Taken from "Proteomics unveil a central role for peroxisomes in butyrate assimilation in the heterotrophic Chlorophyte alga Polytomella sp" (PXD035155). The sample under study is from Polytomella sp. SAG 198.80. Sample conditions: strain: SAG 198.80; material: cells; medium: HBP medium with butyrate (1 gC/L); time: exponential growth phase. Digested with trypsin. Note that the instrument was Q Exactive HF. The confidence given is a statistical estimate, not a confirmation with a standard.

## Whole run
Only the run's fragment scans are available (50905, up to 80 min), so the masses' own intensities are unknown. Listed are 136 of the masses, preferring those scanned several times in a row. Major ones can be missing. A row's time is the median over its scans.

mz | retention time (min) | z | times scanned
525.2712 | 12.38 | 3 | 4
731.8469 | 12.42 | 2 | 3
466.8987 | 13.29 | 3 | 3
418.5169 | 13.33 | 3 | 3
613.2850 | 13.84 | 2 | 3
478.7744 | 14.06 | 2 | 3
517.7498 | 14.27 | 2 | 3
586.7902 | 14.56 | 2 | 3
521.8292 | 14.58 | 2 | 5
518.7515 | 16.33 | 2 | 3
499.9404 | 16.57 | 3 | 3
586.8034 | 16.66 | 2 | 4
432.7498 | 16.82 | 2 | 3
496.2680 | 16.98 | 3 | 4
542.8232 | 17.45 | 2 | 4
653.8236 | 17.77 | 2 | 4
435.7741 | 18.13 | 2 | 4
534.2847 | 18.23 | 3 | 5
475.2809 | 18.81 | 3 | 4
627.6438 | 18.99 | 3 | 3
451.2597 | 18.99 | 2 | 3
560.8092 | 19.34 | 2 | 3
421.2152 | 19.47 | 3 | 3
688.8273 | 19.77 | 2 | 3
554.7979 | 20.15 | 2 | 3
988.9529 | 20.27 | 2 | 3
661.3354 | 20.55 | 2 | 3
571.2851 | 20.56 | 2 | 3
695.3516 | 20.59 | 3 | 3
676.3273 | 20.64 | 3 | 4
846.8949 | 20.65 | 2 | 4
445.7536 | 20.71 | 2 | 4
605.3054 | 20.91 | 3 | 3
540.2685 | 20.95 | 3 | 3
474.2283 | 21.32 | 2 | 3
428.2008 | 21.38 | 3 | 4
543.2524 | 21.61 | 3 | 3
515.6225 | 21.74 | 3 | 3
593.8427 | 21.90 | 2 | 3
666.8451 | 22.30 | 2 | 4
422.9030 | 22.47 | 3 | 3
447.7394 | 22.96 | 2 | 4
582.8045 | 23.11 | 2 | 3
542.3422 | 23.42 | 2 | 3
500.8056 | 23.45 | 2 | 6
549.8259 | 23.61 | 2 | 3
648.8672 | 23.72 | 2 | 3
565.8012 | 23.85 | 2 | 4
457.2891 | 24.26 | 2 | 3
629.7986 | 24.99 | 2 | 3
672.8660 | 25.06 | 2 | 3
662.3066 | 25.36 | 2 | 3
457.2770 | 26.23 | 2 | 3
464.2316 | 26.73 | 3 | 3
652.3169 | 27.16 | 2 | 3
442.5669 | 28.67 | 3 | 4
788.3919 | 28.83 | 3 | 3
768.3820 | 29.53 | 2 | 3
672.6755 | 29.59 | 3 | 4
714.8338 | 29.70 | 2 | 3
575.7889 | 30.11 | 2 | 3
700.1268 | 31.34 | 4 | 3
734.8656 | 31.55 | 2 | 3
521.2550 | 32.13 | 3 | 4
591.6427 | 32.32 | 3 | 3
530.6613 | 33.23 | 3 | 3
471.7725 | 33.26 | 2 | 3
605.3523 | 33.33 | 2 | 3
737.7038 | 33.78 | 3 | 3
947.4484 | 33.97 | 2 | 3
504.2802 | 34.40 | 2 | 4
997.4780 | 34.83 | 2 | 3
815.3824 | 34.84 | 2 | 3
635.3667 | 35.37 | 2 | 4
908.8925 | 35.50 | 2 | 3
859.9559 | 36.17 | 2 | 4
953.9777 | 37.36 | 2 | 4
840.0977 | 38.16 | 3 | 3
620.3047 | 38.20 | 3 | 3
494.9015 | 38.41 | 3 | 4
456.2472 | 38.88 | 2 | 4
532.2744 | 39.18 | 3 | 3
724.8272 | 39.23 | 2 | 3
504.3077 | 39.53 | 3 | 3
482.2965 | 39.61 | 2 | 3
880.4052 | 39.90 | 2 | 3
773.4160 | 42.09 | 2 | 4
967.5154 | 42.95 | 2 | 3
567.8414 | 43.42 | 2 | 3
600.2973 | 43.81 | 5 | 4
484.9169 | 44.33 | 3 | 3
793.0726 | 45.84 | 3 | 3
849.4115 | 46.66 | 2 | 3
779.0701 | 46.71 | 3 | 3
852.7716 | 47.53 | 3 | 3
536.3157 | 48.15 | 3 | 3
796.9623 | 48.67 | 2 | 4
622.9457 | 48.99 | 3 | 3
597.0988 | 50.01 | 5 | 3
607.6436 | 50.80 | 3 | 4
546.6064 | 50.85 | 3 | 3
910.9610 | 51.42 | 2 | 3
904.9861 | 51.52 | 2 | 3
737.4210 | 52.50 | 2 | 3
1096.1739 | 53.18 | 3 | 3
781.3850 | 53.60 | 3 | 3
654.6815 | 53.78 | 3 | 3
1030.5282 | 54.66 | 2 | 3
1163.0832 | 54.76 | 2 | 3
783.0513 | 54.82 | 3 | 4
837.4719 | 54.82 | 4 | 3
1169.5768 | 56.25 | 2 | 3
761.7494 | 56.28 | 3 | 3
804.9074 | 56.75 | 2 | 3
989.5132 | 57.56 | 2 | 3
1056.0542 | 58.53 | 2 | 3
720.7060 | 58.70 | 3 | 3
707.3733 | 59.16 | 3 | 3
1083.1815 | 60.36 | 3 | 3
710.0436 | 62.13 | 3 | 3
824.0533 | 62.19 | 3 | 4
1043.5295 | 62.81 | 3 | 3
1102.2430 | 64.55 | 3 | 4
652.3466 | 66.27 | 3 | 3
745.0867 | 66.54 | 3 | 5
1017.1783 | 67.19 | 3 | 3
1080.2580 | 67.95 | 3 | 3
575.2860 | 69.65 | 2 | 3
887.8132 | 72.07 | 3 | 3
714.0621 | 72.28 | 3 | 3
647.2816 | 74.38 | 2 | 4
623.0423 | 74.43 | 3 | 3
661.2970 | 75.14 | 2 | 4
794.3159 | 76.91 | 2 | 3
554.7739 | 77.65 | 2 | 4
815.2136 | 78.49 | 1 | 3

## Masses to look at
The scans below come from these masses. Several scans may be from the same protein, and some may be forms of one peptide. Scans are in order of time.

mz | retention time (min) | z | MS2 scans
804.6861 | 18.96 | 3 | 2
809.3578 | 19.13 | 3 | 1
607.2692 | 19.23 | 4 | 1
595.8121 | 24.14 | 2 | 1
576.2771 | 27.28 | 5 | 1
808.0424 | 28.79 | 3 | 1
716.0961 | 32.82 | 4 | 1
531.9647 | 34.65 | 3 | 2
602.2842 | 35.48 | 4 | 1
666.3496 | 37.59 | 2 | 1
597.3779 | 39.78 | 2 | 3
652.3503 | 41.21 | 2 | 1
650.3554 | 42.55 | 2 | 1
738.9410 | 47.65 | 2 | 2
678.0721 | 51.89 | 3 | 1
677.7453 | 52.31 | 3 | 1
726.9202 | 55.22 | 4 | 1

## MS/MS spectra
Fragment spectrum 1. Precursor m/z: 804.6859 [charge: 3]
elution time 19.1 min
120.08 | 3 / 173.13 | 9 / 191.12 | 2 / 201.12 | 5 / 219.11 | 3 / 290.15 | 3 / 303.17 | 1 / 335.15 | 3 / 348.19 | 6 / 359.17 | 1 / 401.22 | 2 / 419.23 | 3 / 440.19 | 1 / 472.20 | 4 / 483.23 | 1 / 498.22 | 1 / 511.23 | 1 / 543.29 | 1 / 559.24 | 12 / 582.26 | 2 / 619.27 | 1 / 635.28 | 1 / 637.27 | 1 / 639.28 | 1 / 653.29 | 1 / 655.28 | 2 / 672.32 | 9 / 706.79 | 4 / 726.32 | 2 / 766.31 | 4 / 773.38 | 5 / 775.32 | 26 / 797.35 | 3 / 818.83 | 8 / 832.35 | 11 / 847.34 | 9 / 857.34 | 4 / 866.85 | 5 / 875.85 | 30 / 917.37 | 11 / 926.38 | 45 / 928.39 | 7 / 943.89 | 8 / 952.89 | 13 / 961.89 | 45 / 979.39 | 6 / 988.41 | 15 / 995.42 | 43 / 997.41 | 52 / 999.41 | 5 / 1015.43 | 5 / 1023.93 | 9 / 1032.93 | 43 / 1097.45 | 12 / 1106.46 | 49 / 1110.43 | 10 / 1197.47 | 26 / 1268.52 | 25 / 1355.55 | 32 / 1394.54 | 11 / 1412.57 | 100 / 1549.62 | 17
Annotation:
* 335.15 = y2
* 559.24 = y4
* 672.32 = y5
* 832.35 = y6
* 995.42 = y7
* 498.22 = y7^2+
* 1110.43 = y8
* 1197.47 = y9
* 1268.52 = y10
* 1355.55 = y11
* 1412.57 = y12
* 706.79 = y12^2+
* 1549.62 = y13
* 775.32 = y13^2+
* 818.83 = y14^2+
* 847.34 = y15^2+
* 875.85 = y16^2+
* 926.38 = y17^2+
* 961.89 = y18^2+
* 997.41 = y19^2+
* 1032.93 = y20^2+
* 1106.46 = y21^2+
* 201.12 = b2
* 348.19 = b3
* 419.23 = b4
* 766.31 = y13-18^2+
* 866.85 = y16-18^2+
* 917.37 = y17-18^2+
* 952.89 = y18-18^2+
* 988.41 = y19-18^2+
* 1023.93 = y20-18^2+
* 1097.45 = y21-18^2+
* 401.22 = b4-18
* 543.29 = b6-18
* 173.13 = a2
* 191.12 = int FA-28
* 219.11 = int FA
* 290.15 = int FAA
* 120.08 = immonium F
Candidate: SIFAAATGGSHGSASDYC(+57.02)LSHC(+57.02)R (0.99)
Source protein: UspA domain-containing protein (PPAR00522_LOCUS14004, A0A7S0VC41, Polytomella parva)

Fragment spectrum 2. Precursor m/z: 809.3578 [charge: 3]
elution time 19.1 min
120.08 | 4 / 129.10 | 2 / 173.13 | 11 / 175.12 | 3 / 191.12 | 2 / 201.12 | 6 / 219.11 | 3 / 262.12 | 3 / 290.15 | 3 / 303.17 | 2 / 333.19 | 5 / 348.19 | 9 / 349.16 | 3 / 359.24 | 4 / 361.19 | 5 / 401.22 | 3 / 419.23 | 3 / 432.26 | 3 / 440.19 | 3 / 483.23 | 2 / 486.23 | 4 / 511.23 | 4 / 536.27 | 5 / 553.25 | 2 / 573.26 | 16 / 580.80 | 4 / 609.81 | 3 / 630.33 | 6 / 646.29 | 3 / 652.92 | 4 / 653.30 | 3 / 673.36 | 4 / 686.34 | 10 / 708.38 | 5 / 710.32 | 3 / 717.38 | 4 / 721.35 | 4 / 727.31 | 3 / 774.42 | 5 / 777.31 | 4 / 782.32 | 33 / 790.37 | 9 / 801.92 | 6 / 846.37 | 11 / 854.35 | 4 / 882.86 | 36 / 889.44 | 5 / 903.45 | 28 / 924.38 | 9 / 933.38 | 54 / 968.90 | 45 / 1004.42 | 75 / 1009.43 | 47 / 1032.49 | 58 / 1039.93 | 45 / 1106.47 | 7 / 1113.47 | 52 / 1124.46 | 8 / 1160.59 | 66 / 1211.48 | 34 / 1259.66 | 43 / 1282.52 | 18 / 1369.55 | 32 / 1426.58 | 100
Relative to scan 1, this peptide measures about 14.02 Da heavier. Recurring here: scan 1's b2, b3 and b4. Moved by the same mass: scan 1's y2 to 349.16, y4 to 573.26, y5 to 686.34, y6 to 846.37, y7 to 1009.43.
Annotation:
* 175.12 = y1
* 349.16 = y2
* 486.23 = y3
* 573.26 = y4
* 686.34 = y5
* 846.37 = y6
* 1009.43 = y7
* 1124.46 = y8
* 1211.48 = y9
* 1282.52 = y10
* 1369.55 = y11
* 1426.58 = y12
* 782.32 = y13^2+
* 854.35 = y15^2+
* 882.86 = y16^2+
* 933.38 = y17^2+
* 968.90 = y18^2+
* 1004.42 = y19^2+
* 1039.93 = y20^2+
* 1113.47 = y21^2+
* 201.12 = b2
* 348.19 = b3
* 419.23 = b4
* 924.38 = y17-18^2+
* 401.22 = b4-18
* 173.13 = a2
* 191.12 = int FA-28
* 219.11 = int FA
* 290.15 = int FAA
* 361.19 = int FAAA
* 120.08 = immonium F
Candidate: SIFAAATGGSHGSASDYC(+57.02)LSHC(+71.04)R (0.90)
Source protein: UspA domain-containing protein (PPAR00522_LOCUS14004, A0A7S0VC41, Polytomella parva)

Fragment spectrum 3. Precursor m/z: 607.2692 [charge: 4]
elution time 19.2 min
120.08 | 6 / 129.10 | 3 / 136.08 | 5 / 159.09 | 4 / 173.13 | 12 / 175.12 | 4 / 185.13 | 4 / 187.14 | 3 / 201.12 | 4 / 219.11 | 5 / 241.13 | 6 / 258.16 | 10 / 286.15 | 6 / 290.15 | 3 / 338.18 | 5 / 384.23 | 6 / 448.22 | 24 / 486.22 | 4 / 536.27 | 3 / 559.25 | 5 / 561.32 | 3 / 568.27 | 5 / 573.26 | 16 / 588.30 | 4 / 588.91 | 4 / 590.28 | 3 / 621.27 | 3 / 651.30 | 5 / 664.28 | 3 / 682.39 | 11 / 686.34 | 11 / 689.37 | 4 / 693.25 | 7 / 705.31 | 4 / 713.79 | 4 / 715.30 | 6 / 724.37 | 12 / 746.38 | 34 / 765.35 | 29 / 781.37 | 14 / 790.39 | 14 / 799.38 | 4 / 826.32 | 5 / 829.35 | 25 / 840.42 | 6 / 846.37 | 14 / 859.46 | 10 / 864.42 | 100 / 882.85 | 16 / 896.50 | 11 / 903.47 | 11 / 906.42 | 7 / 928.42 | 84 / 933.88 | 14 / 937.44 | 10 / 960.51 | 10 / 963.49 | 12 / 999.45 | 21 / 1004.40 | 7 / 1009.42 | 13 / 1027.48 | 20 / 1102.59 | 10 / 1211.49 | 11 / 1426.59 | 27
The same neutral mass as scan 2, at another charge and at about the same time. Recurring here: scan 2's y4, y5, y6, y7, y9, y12, y16^2+ and y19^2+.
Annotation:
* 175.12 = y1
* 486.22 = y3
* 573.26 = y4
* 686.34 = y5
* 846.37 = y6
* 1009.42 = y7
* 1211.49 = y9
* 1426.59 = y12
* 713.79 = y12^2+
* 882.85 = y16^2+
* 588.91 = y16^3+
* 1004.40 = y19^2+
* 201.12 = b2
* 829.35 = y6-17
* 173.13 = a2
* 290.15 = int FAA
* 338.18 = int LSH
* 120.08 = immonium F
* 136.08 = immonium Y
Candidate: SIFAAATGGSHGSASDYC(+57.02)LSHC(+71.04)R (0.75)
Source protein: UspA domain-containing protein (PPAR00522_LOCUS14004, A0A7S0VC41, Polytomella parva), if the peptide is right

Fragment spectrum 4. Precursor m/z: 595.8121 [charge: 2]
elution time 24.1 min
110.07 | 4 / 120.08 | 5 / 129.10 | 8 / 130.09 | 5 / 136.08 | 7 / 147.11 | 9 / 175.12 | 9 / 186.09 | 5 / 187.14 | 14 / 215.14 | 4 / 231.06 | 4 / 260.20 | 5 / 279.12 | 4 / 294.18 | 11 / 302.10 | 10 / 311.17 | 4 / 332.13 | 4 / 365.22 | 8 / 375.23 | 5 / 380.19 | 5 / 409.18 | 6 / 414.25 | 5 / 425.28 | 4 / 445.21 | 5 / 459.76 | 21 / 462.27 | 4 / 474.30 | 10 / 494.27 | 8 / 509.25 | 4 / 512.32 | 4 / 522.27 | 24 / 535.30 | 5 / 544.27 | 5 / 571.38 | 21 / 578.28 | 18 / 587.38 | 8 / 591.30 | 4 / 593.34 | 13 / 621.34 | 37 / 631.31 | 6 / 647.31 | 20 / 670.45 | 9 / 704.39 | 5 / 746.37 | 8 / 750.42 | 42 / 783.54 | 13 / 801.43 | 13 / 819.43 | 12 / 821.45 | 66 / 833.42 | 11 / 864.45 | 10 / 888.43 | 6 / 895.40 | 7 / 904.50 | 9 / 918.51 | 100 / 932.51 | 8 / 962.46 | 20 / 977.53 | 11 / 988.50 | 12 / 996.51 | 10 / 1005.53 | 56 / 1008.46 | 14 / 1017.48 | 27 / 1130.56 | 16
Annotation:
* 175.12 = y1
* 375.23 = y3
* 474.30 = y4
* 587.38 = y5
* 750.42 = y6
* 821.45 = y7
* 918.51 = y8
* 459.76 = y8^2+
* 1005.53 = y9
* 186.09 = b2
* 988.50 = y9-17
* 494.27 = y9-18^2+
* 332.13 = int PAM(+31.99)
* 445.21 = int PAM(+31.99)L
Candidate: ANSPAM(+31.99)LVLSR (0.90)
Source protein: UspA domain-containing protein (PPAR00522_LOCUS14004, A0A7S0VC41, Polytomella parva)

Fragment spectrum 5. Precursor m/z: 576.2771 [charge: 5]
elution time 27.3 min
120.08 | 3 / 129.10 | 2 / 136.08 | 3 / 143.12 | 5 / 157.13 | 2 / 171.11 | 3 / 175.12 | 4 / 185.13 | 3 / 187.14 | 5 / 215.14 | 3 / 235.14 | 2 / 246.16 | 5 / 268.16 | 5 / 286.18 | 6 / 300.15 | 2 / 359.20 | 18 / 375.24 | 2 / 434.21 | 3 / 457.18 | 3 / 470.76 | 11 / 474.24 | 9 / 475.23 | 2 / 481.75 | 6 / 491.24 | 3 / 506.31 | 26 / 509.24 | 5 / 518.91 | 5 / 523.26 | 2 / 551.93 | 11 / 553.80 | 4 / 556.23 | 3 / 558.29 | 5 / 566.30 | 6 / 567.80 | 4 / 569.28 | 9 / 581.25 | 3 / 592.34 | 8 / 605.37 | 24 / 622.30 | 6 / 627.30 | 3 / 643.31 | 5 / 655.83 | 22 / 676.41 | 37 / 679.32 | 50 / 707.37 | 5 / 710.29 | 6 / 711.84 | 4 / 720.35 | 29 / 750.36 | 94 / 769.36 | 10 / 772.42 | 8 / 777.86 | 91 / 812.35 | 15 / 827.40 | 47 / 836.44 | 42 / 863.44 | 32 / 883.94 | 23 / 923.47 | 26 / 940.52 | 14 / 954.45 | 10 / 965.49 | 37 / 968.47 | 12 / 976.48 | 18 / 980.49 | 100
Annotation:
* 175.12 = y1
* 246.16 = y2
* 655.83 = y11^2+
* 720.35 = y12^2+
* 777.86 = y13^2+
* 518.91 = y13^3+
* 827.40 = y14^2+
* 551.93 = y14^3+
* 883.94 = y15^2+
* 509.24 = b4
* 812.35 = b7
* 553.80 = y9-18^2+
* 711.84 = y12-17^2+
* 968.47 = y17-17^2+
* 235.14 = a2
* 300.15 = int LGE
* 136.08 = immonium Y
Candidate: YVVM(+15.99)STDLGELVDEGEDNRHKVEAR (0.90)
Source protein: UspA domain-containing protein (PPAR00522_LOCUS14004, A0A7S0VC41, Polytomella parva)

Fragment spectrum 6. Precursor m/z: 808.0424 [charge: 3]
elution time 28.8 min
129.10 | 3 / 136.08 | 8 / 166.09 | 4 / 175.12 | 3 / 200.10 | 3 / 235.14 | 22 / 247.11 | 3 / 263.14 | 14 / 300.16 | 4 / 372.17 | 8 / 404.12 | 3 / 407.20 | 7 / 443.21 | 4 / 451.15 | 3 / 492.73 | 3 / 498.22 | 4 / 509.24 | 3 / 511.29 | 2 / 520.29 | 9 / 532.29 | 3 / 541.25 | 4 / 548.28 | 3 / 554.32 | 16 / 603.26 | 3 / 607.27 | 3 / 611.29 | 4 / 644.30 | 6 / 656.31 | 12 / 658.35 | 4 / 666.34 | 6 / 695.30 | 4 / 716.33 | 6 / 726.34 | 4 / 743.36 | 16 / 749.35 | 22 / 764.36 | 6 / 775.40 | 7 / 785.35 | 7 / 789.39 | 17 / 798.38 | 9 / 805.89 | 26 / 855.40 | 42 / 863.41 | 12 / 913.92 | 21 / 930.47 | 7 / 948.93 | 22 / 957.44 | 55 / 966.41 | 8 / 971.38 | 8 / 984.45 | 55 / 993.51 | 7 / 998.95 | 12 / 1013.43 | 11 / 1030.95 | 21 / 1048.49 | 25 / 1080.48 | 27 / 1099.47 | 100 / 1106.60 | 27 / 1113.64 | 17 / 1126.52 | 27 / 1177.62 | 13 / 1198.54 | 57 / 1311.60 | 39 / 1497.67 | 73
Against scan 5, the neutral mass is about 455.24 Da lighter. Shared peaks include scan 5's b4. Shifted by that mass, divided by the ion's charge: that scan's y12^2+ to 492.73 (y8^2+ here), y15^2+ to 656.31 (y11^2+ here).
Annotation:
* 554.32 = y4
* 798.38 = y6
* 855.40 = y7
* 984.45 = y8
* 492.73 = y8^2+
* 1099.47 = y9
* 1198.54 = y10
* 1311.60 = y11
* 656.31 = y11^2+
* 1497.67 = y13
* 749.35 = y13^2+
* 805.89 = y14^2+
* 863.41 = y15^2+
* 913.92 = y16^2+
* 957.44 = y17^2+
* 1030.95 = y18^2+
* 1080.48 = y19^2+
* 263.14 = b2
* 509.24 = b4
* 129.10 = y1-18
* 948.93 = y17-17^2+
* 998.95 = y18-64^2+
* 1048.49 = y19-64^2+
* 235.14 = a2
* 247.11 = int VM(+15.99)
* 300.16 = int LGE
* 451.15 = int M(+15.99)STD
* 136.08 = immonium Y
Candidate: YVVM(+15.99)STDLGELVDEGEDNRHK (0.99)
Source protein: UspA domain-containing protein (PPAR00522_LOCUS14004, A0A7S0VC41, Polytomella parva)

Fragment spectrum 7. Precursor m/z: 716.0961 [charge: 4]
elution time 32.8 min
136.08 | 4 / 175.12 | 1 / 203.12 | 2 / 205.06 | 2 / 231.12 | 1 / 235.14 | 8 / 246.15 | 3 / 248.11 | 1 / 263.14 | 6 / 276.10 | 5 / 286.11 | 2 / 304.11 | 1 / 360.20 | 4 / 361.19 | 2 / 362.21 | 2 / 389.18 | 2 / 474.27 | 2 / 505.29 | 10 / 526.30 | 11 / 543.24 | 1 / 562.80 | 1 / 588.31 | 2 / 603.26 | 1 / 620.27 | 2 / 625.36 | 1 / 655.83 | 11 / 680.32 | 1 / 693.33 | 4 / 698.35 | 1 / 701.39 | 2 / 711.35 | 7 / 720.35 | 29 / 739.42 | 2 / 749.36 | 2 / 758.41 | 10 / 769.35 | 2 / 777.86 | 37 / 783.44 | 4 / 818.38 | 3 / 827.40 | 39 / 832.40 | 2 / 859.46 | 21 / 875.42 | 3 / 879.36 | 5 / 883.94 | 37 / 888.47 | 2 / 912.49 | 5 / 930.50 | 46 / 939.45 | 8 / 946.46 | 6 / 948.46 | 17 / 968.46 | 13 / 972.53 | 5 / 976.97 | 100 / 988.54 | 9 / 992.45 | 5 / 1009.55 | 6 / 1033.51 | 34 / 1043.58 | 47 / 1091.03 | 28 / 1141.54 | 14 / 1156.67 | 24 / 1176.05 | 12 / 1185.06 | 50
Compared with scan 5, the neutral mass is about 15.99 Da lighter. Recurring here: scan 5's y1, y2, y11^2+, y12^2+, y13^2+, y14^2+ and y15^2+.
Annotation:
* 175.12 = y1
* 246.15 = y2
* 474.27 = y4
* 739.42 = y6
* 1009.55 = y8
* 505.29 = y8^2+
* 562.80 = y9^2+
* 655.83 = y11^2+
* 720.35 = y12^2+
* 777.86 = y13^2+
* 827.40 = y14^2+
* 883.94 = y15^2+
* 948.46 = y16^2+
* 976.97 = y17^2+
* 1033.51 = y18^2+
* 1091.03 = y19^2+
* 1141.54 = y20^2+
* 1185.06 = y21^2+
* 263.14 = b2
* 362.21 = b3
* 711.35 = y12-18^2+
* 769.35 = y13-17^2+
* 818.38 = y14-18^2+
* 875.42 = y15-17^2+
* 939.45 = y16-18^2+
* 968.46 = y17-17^2+
* 1176.05 = y21-18^2+
* 235.14 = a2
* 203.12 = int VM-28
* 231.12 = int VM
* 304.11 = int STD
* 136.08 = immonium Y
Candidate: YVVMSTDLGELVDEGEDNRHKVEAR (0.99)
Source protein: UspA domain-containing protein (PPAR00522_LOCUS14004, A0A7S0VC41, Polytomella parva)

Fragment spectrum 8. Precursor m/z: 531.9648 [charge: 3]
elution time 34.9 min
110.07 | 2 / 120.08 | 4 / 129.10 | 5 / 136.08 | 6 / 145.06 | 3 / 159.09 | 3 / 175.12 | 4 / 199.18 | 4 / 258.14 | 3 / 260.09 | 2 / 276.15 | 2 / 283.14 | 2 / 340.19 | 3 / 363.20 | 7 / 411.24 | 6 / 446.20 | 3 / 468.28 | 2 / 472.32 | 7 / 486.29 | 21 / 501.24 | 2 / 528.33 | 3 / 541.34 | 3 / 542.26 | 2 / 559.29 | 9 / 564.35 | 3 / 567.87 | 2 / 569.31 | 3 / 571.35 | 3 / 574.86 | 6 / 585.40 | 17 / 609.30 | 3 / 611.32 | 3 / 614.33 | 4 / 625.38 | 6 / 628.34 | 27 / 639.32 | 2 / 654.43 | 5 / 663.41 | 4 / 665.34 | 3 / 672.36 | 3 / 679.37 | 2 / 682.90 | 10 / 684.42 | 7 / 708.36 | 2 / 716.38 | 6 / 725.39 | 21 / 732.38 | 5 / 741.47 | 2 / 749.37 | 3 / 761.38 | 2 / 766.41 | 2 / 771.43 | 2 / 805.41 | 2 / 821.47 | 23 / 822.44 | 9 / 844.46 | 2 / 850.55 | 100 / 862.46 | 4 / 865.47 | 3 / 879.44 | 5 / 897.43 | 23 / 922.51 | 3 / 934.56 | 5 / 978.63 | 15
Annotation:
* 276.15 = y2
* 486.29 = y4
* 684.42 = y6
* 411.24 = y7^2+
* 934.56 = y8
* 574.86 = y10^2+
* 145.06 = b2
* 260.09 = b3
* 129.10 = y1-18
* 258.14 = y2-18
* 468.28 = y4-18
* 110.07 = immonium H
Candidate: SGDSVTLLHVVPLEK (0.90)
Source protein: UspA domain-containing protein (PPAR00522_LOCUS14004, A0A7S0VC41, Polytomella parva)

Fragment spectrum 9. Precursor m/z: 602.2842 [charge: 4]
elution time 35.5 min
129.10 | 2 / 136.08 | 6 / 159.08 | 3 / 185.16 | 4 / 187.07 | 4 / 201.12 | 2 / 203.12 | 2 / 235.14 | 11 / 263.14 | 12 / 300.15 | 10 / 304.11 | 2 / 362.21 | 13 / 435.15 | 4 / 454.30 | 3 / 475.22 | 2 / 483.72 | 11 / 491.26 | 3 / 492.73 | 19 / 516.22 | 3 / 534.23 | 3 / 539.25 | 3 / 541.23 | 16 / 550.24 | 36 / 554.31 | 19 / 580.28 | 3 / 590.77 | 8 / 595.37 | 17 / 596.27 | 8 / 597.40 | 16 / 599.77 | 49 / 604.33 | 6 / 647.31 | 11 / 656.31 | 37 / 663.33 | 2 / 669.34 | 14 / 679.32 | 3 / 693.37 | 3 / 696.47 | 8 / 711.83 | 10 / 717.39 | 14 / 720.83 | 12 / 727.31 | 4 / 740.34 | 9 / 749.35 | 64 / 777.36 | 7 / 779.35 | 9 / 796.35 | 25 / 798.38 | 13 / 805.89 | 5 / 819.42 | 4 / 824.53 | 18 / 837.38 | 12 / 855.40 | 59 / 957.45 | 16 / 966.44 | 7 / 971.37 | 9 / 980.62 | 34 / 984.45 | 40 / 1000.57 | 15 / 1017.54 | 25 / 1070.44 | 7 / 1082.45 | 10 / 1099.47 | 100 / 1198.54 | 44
Relative to scan 6, the neutral mass is about 16.00 Da lighter. Shared peaks include scan 6's y7, y8, y8^2+, y9, y10, y11^2+, y13^2+ and y14^2+.
Annotation:
* 554.31 = y4
* 669.34 = y5
* 798.38 = y6
* 855.40 = y7
* 984.45 = y8
* 492.73 = y8^2+
* 1099.47 = y9
* 550.24 = y9^2+
* 1198.54 = y10
* 599.77 = y10^2+
* 656.31 = y11^2+
* 720.83 = y12^2+
* 749.35 = y13^2+
* 805.89 = y14^2+
* 263.14 = b2
* 362.21 = b3
* 580.28 = b5
* 796.35 = b7
* 129.10 = y1-18
* 966.44 = y8-18
* 483.72 = y8-18^2+
* 1082.45 = y9-17
* 541.23 = y9-18^2+
* 590.77 = y10-18^2+
* 647.31 = y11-18^2+
* 711.83 = y12-18^2+
* 740.34 = y13-18^2+
* 235.14 = a2
* 187.07 = int GE
* 300.15 = int LGE
* 304.11 = int STD
* 435.15 = int MSTD
* 136.08 = immonium Y
Candidate: YVVMSTDLGELVDEGEDNRHK (0.99)
Source protein: UspA domain-containing protein (PPAR00522_LOCUS14004, A0A7S0VC41, Polytomella parva)

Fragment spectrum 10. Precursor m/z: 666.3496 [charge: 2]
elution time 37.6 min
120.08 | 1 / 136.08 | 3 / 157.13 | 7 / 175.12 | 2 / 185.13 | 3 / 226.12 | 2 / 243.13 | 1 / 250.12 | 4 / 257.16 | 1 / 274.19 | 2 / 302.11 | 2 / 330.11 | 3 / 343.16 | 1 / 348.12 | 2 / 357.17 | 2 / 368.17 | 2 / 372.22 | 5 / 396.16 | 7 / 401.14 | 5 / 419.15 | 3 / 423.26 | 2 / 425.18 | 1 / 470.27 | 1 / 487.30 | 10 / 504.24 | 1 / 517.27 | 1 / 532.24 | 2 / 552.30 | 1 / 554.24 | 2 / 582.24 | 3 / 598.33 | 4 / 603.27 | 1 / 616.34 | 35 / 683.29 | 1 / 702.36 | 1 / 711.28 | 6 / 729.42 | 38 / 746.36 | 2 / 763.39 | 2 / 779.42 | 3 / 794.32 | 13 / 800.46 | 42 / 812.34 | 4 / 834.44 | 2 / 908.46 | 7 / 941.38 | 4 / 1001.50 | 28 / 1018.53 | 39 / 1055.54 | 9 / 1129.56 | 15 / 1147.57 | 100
Annotation:
* 175.12 = y1
* 274.19 = y2
* 487.30 = y4
* 616.34 = y5
* 729.42 = y6
* 800.46 = y7
* 1018.53 = y8
* 1147.57 = y9
* 185.13 = b2
* 532.24 = b4
* 603.27 = b5
* 257.16 = y2-17
* 470.27 = y4-17
* 598.33 = y5-18
* 1001.50 = y8-17
* 1129.56 = y9-18
* 157.13 = a2
* 504.24 = a4
* 243.13 = int IE
* 330.11 = int EW(+31.99)-18
* 343.16 = int ENV
* 348.12 = int EW(+31.99)
* 357.17 = int IEN
Candidate: AIEW(+31.99)AIENVVR (0.90)
Source protein: UspA domain-containing protein (PPAR00522_LOCUS14004, A0A7S0VC41, Polytomella parva)

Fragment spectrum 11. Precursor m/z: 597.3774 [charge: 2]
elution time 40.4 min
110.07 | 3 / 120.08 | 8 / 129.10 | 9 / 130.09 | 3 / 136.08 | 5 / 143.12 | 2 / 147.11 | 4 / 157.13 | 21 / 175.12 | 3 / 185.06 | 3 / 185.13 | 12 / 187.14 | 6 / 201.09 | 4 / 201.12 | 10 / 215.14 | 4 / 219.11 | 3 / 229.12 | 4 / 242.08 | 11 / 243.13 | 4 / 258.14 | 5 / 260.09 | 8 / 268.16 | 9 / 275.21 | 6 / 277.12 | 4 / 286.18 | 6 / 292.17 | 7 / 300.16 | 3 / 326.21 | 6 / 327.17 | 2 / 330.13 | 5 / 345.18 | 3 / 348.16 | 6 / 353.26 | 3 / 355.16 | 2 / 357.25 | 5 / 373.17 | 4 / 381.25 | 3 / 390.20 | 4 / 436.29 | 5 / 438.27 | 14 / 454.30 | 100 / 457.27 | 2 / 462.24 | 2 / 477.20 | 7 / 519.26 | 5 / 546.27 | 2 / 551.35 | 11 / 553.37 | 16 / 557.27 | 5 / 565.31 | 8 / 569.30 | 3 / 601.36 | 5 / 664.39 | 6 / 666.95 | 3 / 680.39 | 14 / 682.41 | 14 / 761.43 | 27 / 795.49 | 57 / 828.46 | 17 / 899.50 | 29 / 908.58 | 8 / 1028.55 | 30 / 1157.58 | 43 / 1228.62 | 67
Annotation:
* 147.11 = y1
* 795.49 = y7
* 908.58 = y8
* 215.14 = b2
* 286.18 = b3
* 129.10 = y1-18
* 130.09 = y1-17
* 268.16 = b3-18
* 381.25 = b4-18
* 187.14 = a2
Candidate: TLALDLPPLLK (0.50); alternatively TLLADLPPLLK (0.20)
These differ by one swap of neighbours.

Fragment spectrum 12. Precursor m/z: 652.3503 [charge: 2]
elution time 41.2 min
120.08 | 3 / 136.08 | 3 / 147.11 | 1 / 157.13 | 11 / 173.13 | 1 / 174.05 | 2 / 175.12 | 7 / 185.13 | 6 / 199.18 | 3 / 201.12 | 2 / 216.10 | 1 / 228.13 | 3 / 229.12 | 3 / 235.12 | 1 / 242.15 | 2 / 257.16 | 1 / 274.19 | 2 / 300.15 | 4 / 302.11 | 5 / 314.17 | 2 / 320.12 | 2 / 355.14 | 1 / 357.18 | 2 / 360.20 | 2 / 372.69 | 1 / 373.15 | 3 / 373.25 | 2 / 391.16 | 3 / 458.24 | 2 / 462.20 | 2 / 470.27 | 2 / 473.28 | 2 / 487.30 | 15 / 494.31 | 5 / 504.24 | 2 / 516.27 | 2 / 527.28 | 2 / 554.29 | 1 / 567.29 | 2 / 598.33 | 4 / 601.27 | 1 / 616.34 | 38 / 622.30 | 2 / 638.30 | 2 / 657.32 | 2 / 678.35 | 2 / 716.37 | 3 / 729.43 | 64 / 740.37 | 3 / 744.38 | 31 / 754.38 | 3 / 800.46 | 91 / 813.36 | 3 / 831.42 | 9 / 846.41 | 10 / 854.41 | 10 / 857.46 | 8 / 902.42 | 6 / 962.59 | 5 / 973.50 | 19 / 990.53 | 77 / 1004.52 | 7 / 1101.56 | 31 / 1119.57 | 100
Compared with scan 10, the neutral mass is about 28.00 Da lighter. The peaks in common include scan 10's b2, y1, y2, y4, y5, y6 and y7. Shifted by that mass: scan 10's b4 to 504.24, y8 to 990.53, y9 to 1119.57.
Annotation:
* 175.12 = y1
* 274.19 = y2
* 373.25 = y3
* 487.30 = y4
* 616.34 = y5
* 729.43 = y6
* 800.46 = y7
* 990.53 = y8
* 1119.57 = y9
* 185.13 = b2
* 314.17 = b3
* 504.24 = b4
* 257.16 = y2-17
* 470.27 = y4-17
* 598.33 = y5-18
* 973.50 = y8-17
* 1101.56 = y9-18
* 157.13 = a2
* 302.11 = int EW(+3.99)-18
* 320.12 = int EW(+3.99)
* 357.18 = int IEN
* 373.15 = int EW(+3.99)A-18
* 391.16 = int EW(+3.99)A
Candidate: AIEW(+3.99)AIENVVR (0.90)
Source protein: UspA domain-containing protein (PPAR00522_LOCUS14004, A0A7S0VC41, Polytomella parva)

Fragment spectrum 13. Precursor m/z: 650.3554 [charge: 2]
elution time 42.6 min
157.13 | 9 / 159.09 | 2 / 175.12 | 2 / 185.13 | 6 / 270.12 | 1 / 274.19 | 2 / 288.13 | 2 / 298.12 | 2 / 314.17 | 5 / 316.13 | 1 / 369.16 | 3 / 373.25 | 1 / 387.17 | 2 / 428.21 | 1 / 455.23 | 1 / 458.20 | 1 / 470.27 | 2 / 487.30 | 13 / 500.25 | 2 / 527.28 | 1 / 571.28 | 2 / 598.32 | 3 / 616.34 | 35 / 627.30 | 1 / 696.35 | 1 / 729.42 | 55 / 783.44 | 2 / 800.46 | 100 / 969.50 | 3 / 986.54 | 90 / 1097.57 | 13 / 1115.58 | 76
Against scan 12, this peptide measures about 3.99 Da lighter. Recurring here: that scan's b3, y1, y2, y3, y4, y5, y6 and y7. Shifted by that mass: that scan's b4 to 500.25, y8 to 986.54, y9 to 1115.58.
Annotation:
* 175.12 = y1
* 274.19 = y2
* 373.25 = y3
* 487.30 = y4
* 616.34 = y5
* 729.42 = y6
* 800.46 = y7
* 986.54 = y8
* 1115.58 = y9
* 185.13 = b2
* 314.17 = b3
* 500.25 = b4
* 571.28 = b5
* 470.27 = y4-17
* 598.32 = y5-18
* 783.44 = y7-17
* 1097.57 = y9-18
* 157.13 = a2
* 288.13 = int EW-28
* 298.12 = int EW-18
* 316.13 = int EW
* 369.16 = int EWA-18
* 387.17 = int EWA
* 428.21 = int AIEN
* 159.09 = immonium W
Candidate: AIEWAIENVVR (0.99)
Source protein: UspA domain-containing protein (PPAR00522_LOCUS14004, A0A7S0VC41, Polytomella parva)

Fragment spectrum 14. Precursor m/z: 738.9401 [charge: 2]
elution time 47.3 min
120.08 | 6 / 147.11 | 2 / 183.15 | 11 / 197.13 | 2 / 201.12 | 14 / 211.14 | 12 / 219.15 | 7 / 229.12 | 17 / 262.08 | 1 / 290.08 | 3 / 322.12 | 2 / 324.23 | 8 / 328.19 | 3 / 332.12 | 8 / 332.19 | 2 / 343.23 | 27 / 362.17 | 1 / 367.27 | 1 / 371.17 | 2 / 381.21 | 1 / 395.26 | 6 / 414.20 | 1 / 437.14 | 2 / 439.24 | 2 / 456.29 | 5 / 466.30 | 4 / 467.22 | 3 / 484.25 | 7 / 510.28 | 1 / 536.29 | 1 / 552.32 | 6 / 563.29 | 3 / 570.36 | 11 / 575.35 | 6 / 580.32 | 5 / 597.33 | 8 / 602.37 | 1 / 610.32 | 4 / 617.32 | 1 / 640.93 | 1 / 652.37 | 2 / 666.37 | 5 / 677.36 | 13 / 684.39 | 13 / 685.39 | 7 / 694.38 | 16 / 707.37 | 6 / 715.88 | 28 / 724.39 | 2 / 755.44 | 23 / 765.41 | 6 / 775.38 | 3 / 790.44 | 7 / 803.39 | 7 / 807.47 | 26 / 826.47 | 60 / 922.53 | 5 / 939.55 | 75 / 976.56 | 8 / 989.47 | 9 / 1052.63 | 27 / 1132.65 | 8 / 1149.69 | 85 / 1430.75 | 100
Annotation:
* 147.11 = y1
* 343.23 = y3
* 570.36 = y5
* 684.39 = y6
* 755.44 = y7
* 826.47 = y8
* 939.55 = y9
* 1052.63 = y10
* 1149.69 = y11
* 575.35 = y11^2+
* 229.12 = b2
* 328.19 = b3
* 922.53 = y9-17
* 201.12 = a2
* 183.15 = int PL-28
* 197.13 = int VP
* 211.14 = int PL
* 324.23 = int PLL
* 371.17 = int AANN
* 395.26 = int PLLA
* 466.30 = int PLLAA
Candidate: DLVPLLAANNIPVK (0.99)
Source protein: UspA domain-containing protein (PPAR00522_LOCUS14004, A0A7S0VC41, Polytomella parva)

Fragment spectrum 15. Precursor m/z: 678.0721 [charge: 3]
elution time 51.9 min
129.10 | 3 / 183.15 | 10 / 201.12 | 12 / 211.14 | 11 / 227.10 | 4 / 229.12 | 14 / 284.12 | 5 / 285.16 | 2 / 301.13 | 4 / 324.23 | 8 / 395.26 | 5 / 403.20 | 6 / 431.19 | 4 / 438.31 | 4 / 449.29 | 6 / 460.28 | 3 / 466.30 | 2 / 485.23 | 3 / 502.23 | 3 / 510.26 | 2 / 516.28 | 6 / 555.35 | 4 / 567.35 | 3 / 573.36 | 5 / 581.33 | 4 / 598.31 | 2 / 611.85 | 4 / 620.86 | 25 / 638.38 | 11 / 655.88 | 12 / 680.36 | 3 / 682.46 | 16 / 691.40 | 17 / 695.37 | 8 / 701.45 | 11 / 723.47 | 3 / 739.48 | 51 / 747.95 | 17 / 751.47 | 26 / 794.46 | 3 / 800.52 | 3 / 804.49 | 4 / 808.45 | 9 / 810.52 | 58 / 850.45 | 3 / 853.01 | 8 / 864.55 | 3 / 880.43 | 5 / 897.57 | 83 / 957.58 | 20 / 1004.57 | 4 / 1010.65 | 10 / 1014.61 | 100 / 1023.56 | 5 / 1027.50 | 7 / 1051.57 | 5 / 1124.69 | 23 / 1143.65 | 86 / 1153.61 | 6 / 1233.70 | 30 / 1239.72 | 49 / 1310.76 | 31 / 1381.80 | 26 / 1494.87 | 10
Relative to scan 14, this peptide measures about 555.33 Da heavier. Shared peaks include scan 14's b2. Shifted by that mass, divided by the ion's charge: that scan's y6 to 1239.72 (y11 here), y7 to 1310.76 (y12 here), y8 to 1381.80 (y13 here), y9 to 1494.87 (y14 here), y11^2+ to 853.01 (y16^2+ here).
Annotation:
* 460.28 = y4
* 573.36 = y5
* 701.45 = y6
* 800.52 = y7
* 897.57 = y8
* 449.29 = y8^2+
* 1010.65 = y9
* 1124.69 = y10
* 1239.72 = y11
* 1310.76 = y12
* 655.88 = y12^2+
* 1381.80 = y13
* 691.40 = y13^2+
* 1494.87 = y14
* 747.95 = y14^2+
* 804.49 = y15^2+
* 853.01 = y16^2+
* 229.12 = b2
* 129.10 = y1-18
* 555.35 = y5-18
* 611.85 = y11-17^2+
* 201.12 = a2
* 324.23 = int PLL
* 395.26 = int PLLA
* 438.31 = int IPVK
* 466.30 = int PLLAA
* 567.35 = int PVKIE
* 581.33 = int PLLAAN(+0.98)
* 638.38 = int PVKIEA
Candidate: DLVPLLAAN(+0.98)NIPVKIEAIK (0.90); alternatively DLVPLLAANN(+0.98)IPVKIEAIK (0.05)
The fragments leave the site open.
Source protein: UspA domain-containing protein (PPAR00522_LOCUS14004, A0A7S0VC41, Polytomella parva)

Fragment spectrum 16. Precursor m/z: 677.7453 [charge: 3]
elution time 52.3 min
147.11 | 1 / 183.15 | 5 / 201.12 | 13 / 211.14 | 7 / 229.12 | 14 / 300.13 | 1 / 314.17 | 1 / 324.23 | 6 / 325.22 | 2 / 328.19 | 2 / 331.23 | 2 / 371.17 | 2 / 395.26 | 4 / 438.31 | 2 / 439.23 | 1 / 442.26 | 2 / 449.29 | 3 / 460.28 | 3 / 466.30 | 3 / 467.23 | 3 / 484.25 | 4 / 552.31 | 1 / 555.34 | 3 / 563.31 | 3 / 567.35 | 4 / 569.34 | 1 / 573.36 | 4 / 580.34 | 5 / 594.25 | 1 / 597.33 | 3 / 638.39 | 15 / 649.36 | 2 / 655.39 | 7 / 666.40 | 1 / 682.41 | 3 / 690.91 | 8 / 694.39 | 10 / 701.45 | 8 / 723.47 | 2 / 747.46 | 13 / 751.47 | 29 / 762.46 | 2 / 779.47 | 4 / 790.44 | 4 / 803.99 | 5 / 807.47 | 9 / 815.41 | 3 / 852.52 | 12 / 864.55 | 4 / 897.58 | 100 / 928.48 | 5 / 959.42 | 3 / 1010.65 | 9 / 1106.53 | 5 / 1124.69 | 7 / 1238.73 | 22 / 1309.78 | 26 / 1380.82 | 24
Relative to scan 15, the neutral mass is about 0.98 Da lighter. The peaks in common include scan 15's b2, y4, y5, y6, y8, y8^2+ and y10. Moved by the same mass, divided by the ion's charge: scan 15's y11 to 1238.73, y12 to 1309.78, y12^2+ to 655.39, y13 to 1380.82, y13^2+ to 690.91.
Annotation:
* 147.11 = y1
* 331.23 = y3
* 460.28 = y4
* 573.36 = y5
* 701.45 = y6
* 897.58 = y8
* 449.29 = y8^2+
* 1124.69 = y10
* 1238.73 = y11
* 1309.78 = y12
* 655.39 = y12^2+
* 1380.82 = y13
* 690.91 = y13^2+
* 747.46 = y14^2+
* 803.99 = y15^2+
* 852.52 = y16^2+
* 229.12 = b2
* 328.19 = b3
* 442.26 = y4-18
* 555.34 = y5-18
* 201.12 = a2
* 183.15 = int PL-28
* 211.14 = int PL
* 300.13 = int ANN
* 314.17 = int IEA
* 324.23 = int PLL
* 325.22 = int PVK
* 371.17 = int AANN
* 395.26 = int PLLA
* 466.30 = int PLLAA
* 567.35 = int PVKIE
* 638.39 = int PVKIEA
Candidate: DLVPLLAANNIPVKIEAIK (0.99)
Source protein: UspA domain-containing protein (PPAR00522_LOCUS14004, A0A7S0VC41, Polytomella parva)

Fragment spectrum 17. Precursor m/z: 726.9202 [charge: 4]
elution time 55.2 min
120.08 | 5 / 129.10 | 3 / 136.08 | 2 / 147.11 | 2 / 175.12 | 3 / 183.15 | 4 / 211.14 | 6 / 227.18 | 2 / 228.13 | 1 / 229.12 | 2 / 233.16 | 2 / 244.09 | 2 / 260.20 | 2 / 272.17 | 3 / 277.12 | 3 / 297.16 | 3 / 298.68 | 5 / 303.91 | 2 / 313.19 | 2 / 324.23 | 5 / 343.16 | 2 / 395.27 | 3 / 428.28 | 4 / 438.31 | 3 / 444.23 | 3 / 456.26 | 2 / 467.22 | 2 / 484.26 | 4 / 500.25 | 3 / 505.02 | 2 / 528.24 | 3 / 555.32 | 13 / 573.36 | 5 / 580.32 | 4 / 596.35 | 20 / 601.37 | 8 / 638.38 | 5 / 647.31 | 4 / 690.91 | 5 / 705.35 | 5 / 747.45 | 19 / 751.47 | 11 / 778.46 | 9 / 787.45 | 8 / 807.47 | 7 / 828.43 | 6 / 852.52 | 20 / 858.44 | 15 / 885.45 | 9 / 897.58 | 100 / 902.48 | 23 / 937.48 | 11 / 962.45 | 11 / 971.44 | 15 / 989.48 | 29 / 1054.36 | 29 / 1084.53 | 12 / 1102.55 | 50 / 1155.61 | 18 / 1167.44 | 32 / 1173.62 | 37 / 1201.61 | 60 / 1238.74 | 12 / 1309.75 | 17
Compared with scan 16, this peptide measures about 873.44 Da heavier. Recurring here: that scan's y1, y5, y8, y11, y13^2+, y14^2+ and y16^2+. Moved by the same mass: scan 16's b2 to 1102.55 (b9 here), b3 to 1201.61 (b10 here).
Annotation:
* 147.11 = y1
* 260.20 = y2
* 573.36 = y5
* 897.58 = y8
* 1238.74 = y11
* 690.91 = y13^2+
* 747.45 = y14^2+
* 852.52 = y16^2+
* 244.09 = b2
* 343.16 = b3
* 989.48 = b8
* 1102.55 = b9
* 1201.61 = b10
* 129.10 = y1-18
* 971.44 = b8-18
* 1084.53 = b9-18
* 1173.62 = a10
* 183.15 = int PL-28
* 211.14 = int PL
* 227.18 = int LL
* 228.13 = int NI
* 229.12 = int VE
* 395.27 = int PLLA
* 438.31 = int IPVK
* 500.25 = int VERD
* 638.38 = int PVKIEA
* 120.08 = immonium F
Candidate: ENVFVERDLVPLLAANNIPVKIEAIK (0.90)
Source protein: UspA domain-containing protein (PPAR00522_LOCUS14004, A0A7S0VC41, Polytomella parva)

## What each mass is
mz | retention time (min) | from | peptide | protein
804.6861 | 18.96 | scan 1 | SIFAAATGGSHGSASDYC(+57.02)LSHC(+57.02)R | UspA domain-containing protein (A0A7S0VC41)
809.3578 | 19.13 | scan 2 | SIFAAATGGSHGSASDYC(+57.02)LSHC(+71.04)R | UspA domain-containing protein (A0A7S0VC41)
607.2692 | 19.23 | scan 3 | SIFAAATGGSHGSASDYC(+57.02)LSHC(+71.04)R (uncertain) | UspA domain-containing protein (A0A7S0VC41), if the peptide is right
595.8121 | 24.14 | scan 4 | ANSPAM(+31.99)LVLSR | UspA domain-containing protein (A0A7S0VC41)
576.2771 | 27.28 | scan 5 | YVVM(+15.99)STDLGELVDEGEDNRHKVEAR | UspA domain-containing protein (A0A7S0VC41)
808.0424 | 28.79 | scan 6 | YVVM(+15.99)STDLGELVDEGEDNRHK | UspA domain-containing protein (A0A7S0VC41)
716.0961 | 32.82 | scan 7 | YVVMSTDLGELVDEGEDNRHKVEAR | UspA domain-containing protein (A0A7S0VC41)
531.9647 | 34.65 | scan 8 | SGDSVTLLHVVPLEK | UspA domain-containing protein (A0A7S0VC41)
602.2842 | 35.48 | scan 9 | YVVMSTDLGELVDEGEDNRHK | UspA domain-containing protein (A0A7S0VC41)
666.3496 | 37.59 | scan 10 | AIEW(+31.99)AIENVVR | UspA domain-containing protein (A0A7S0VC41)
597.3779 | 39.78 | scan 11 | TLALDLPPLLK (uncertain) | -
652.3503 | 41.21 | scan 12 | AIEW(+3.99)AIENVVR | UspA domain-containing protein (A0A7S0VC41)
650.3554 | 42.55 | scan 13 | AIEWAIENVVR | UspA domain-containing protein (A0A7S0VC41)
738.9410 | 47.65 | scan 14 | DLVPLLAANNIPVK | UspA domain-containing protein (A0A7S0VC41)
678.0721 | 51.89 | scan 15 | DLVPLLAAN(+0.98)NIPVKIEAIK (site uncertain) | UspA domain-containing protein (A0A7S0VC41)
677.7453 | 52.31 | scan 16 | DLVPLLAANNIPVKIEAIK | UspA domain-containing protein (A0A7S0VC41)
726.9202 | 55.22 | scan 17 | ENVFVERDLVPLLAANNIPVKIEAIK | UspA domain-containing protein (A0A7S0VC41)

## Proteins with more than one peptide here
- Scans 1, 2, 4, 5, 6, 7, 8, 9, 10, 12, 13, 14, 15, 16 and 17: 9 peptides of UspA domain-containing protein (PPAR00522_LOCUS14004, A0A7S0VC41, Polytomella parva). These scans cover residues 18-94, 110-120 and 133-155 of its 165 residues. Scan 3 may belong here too.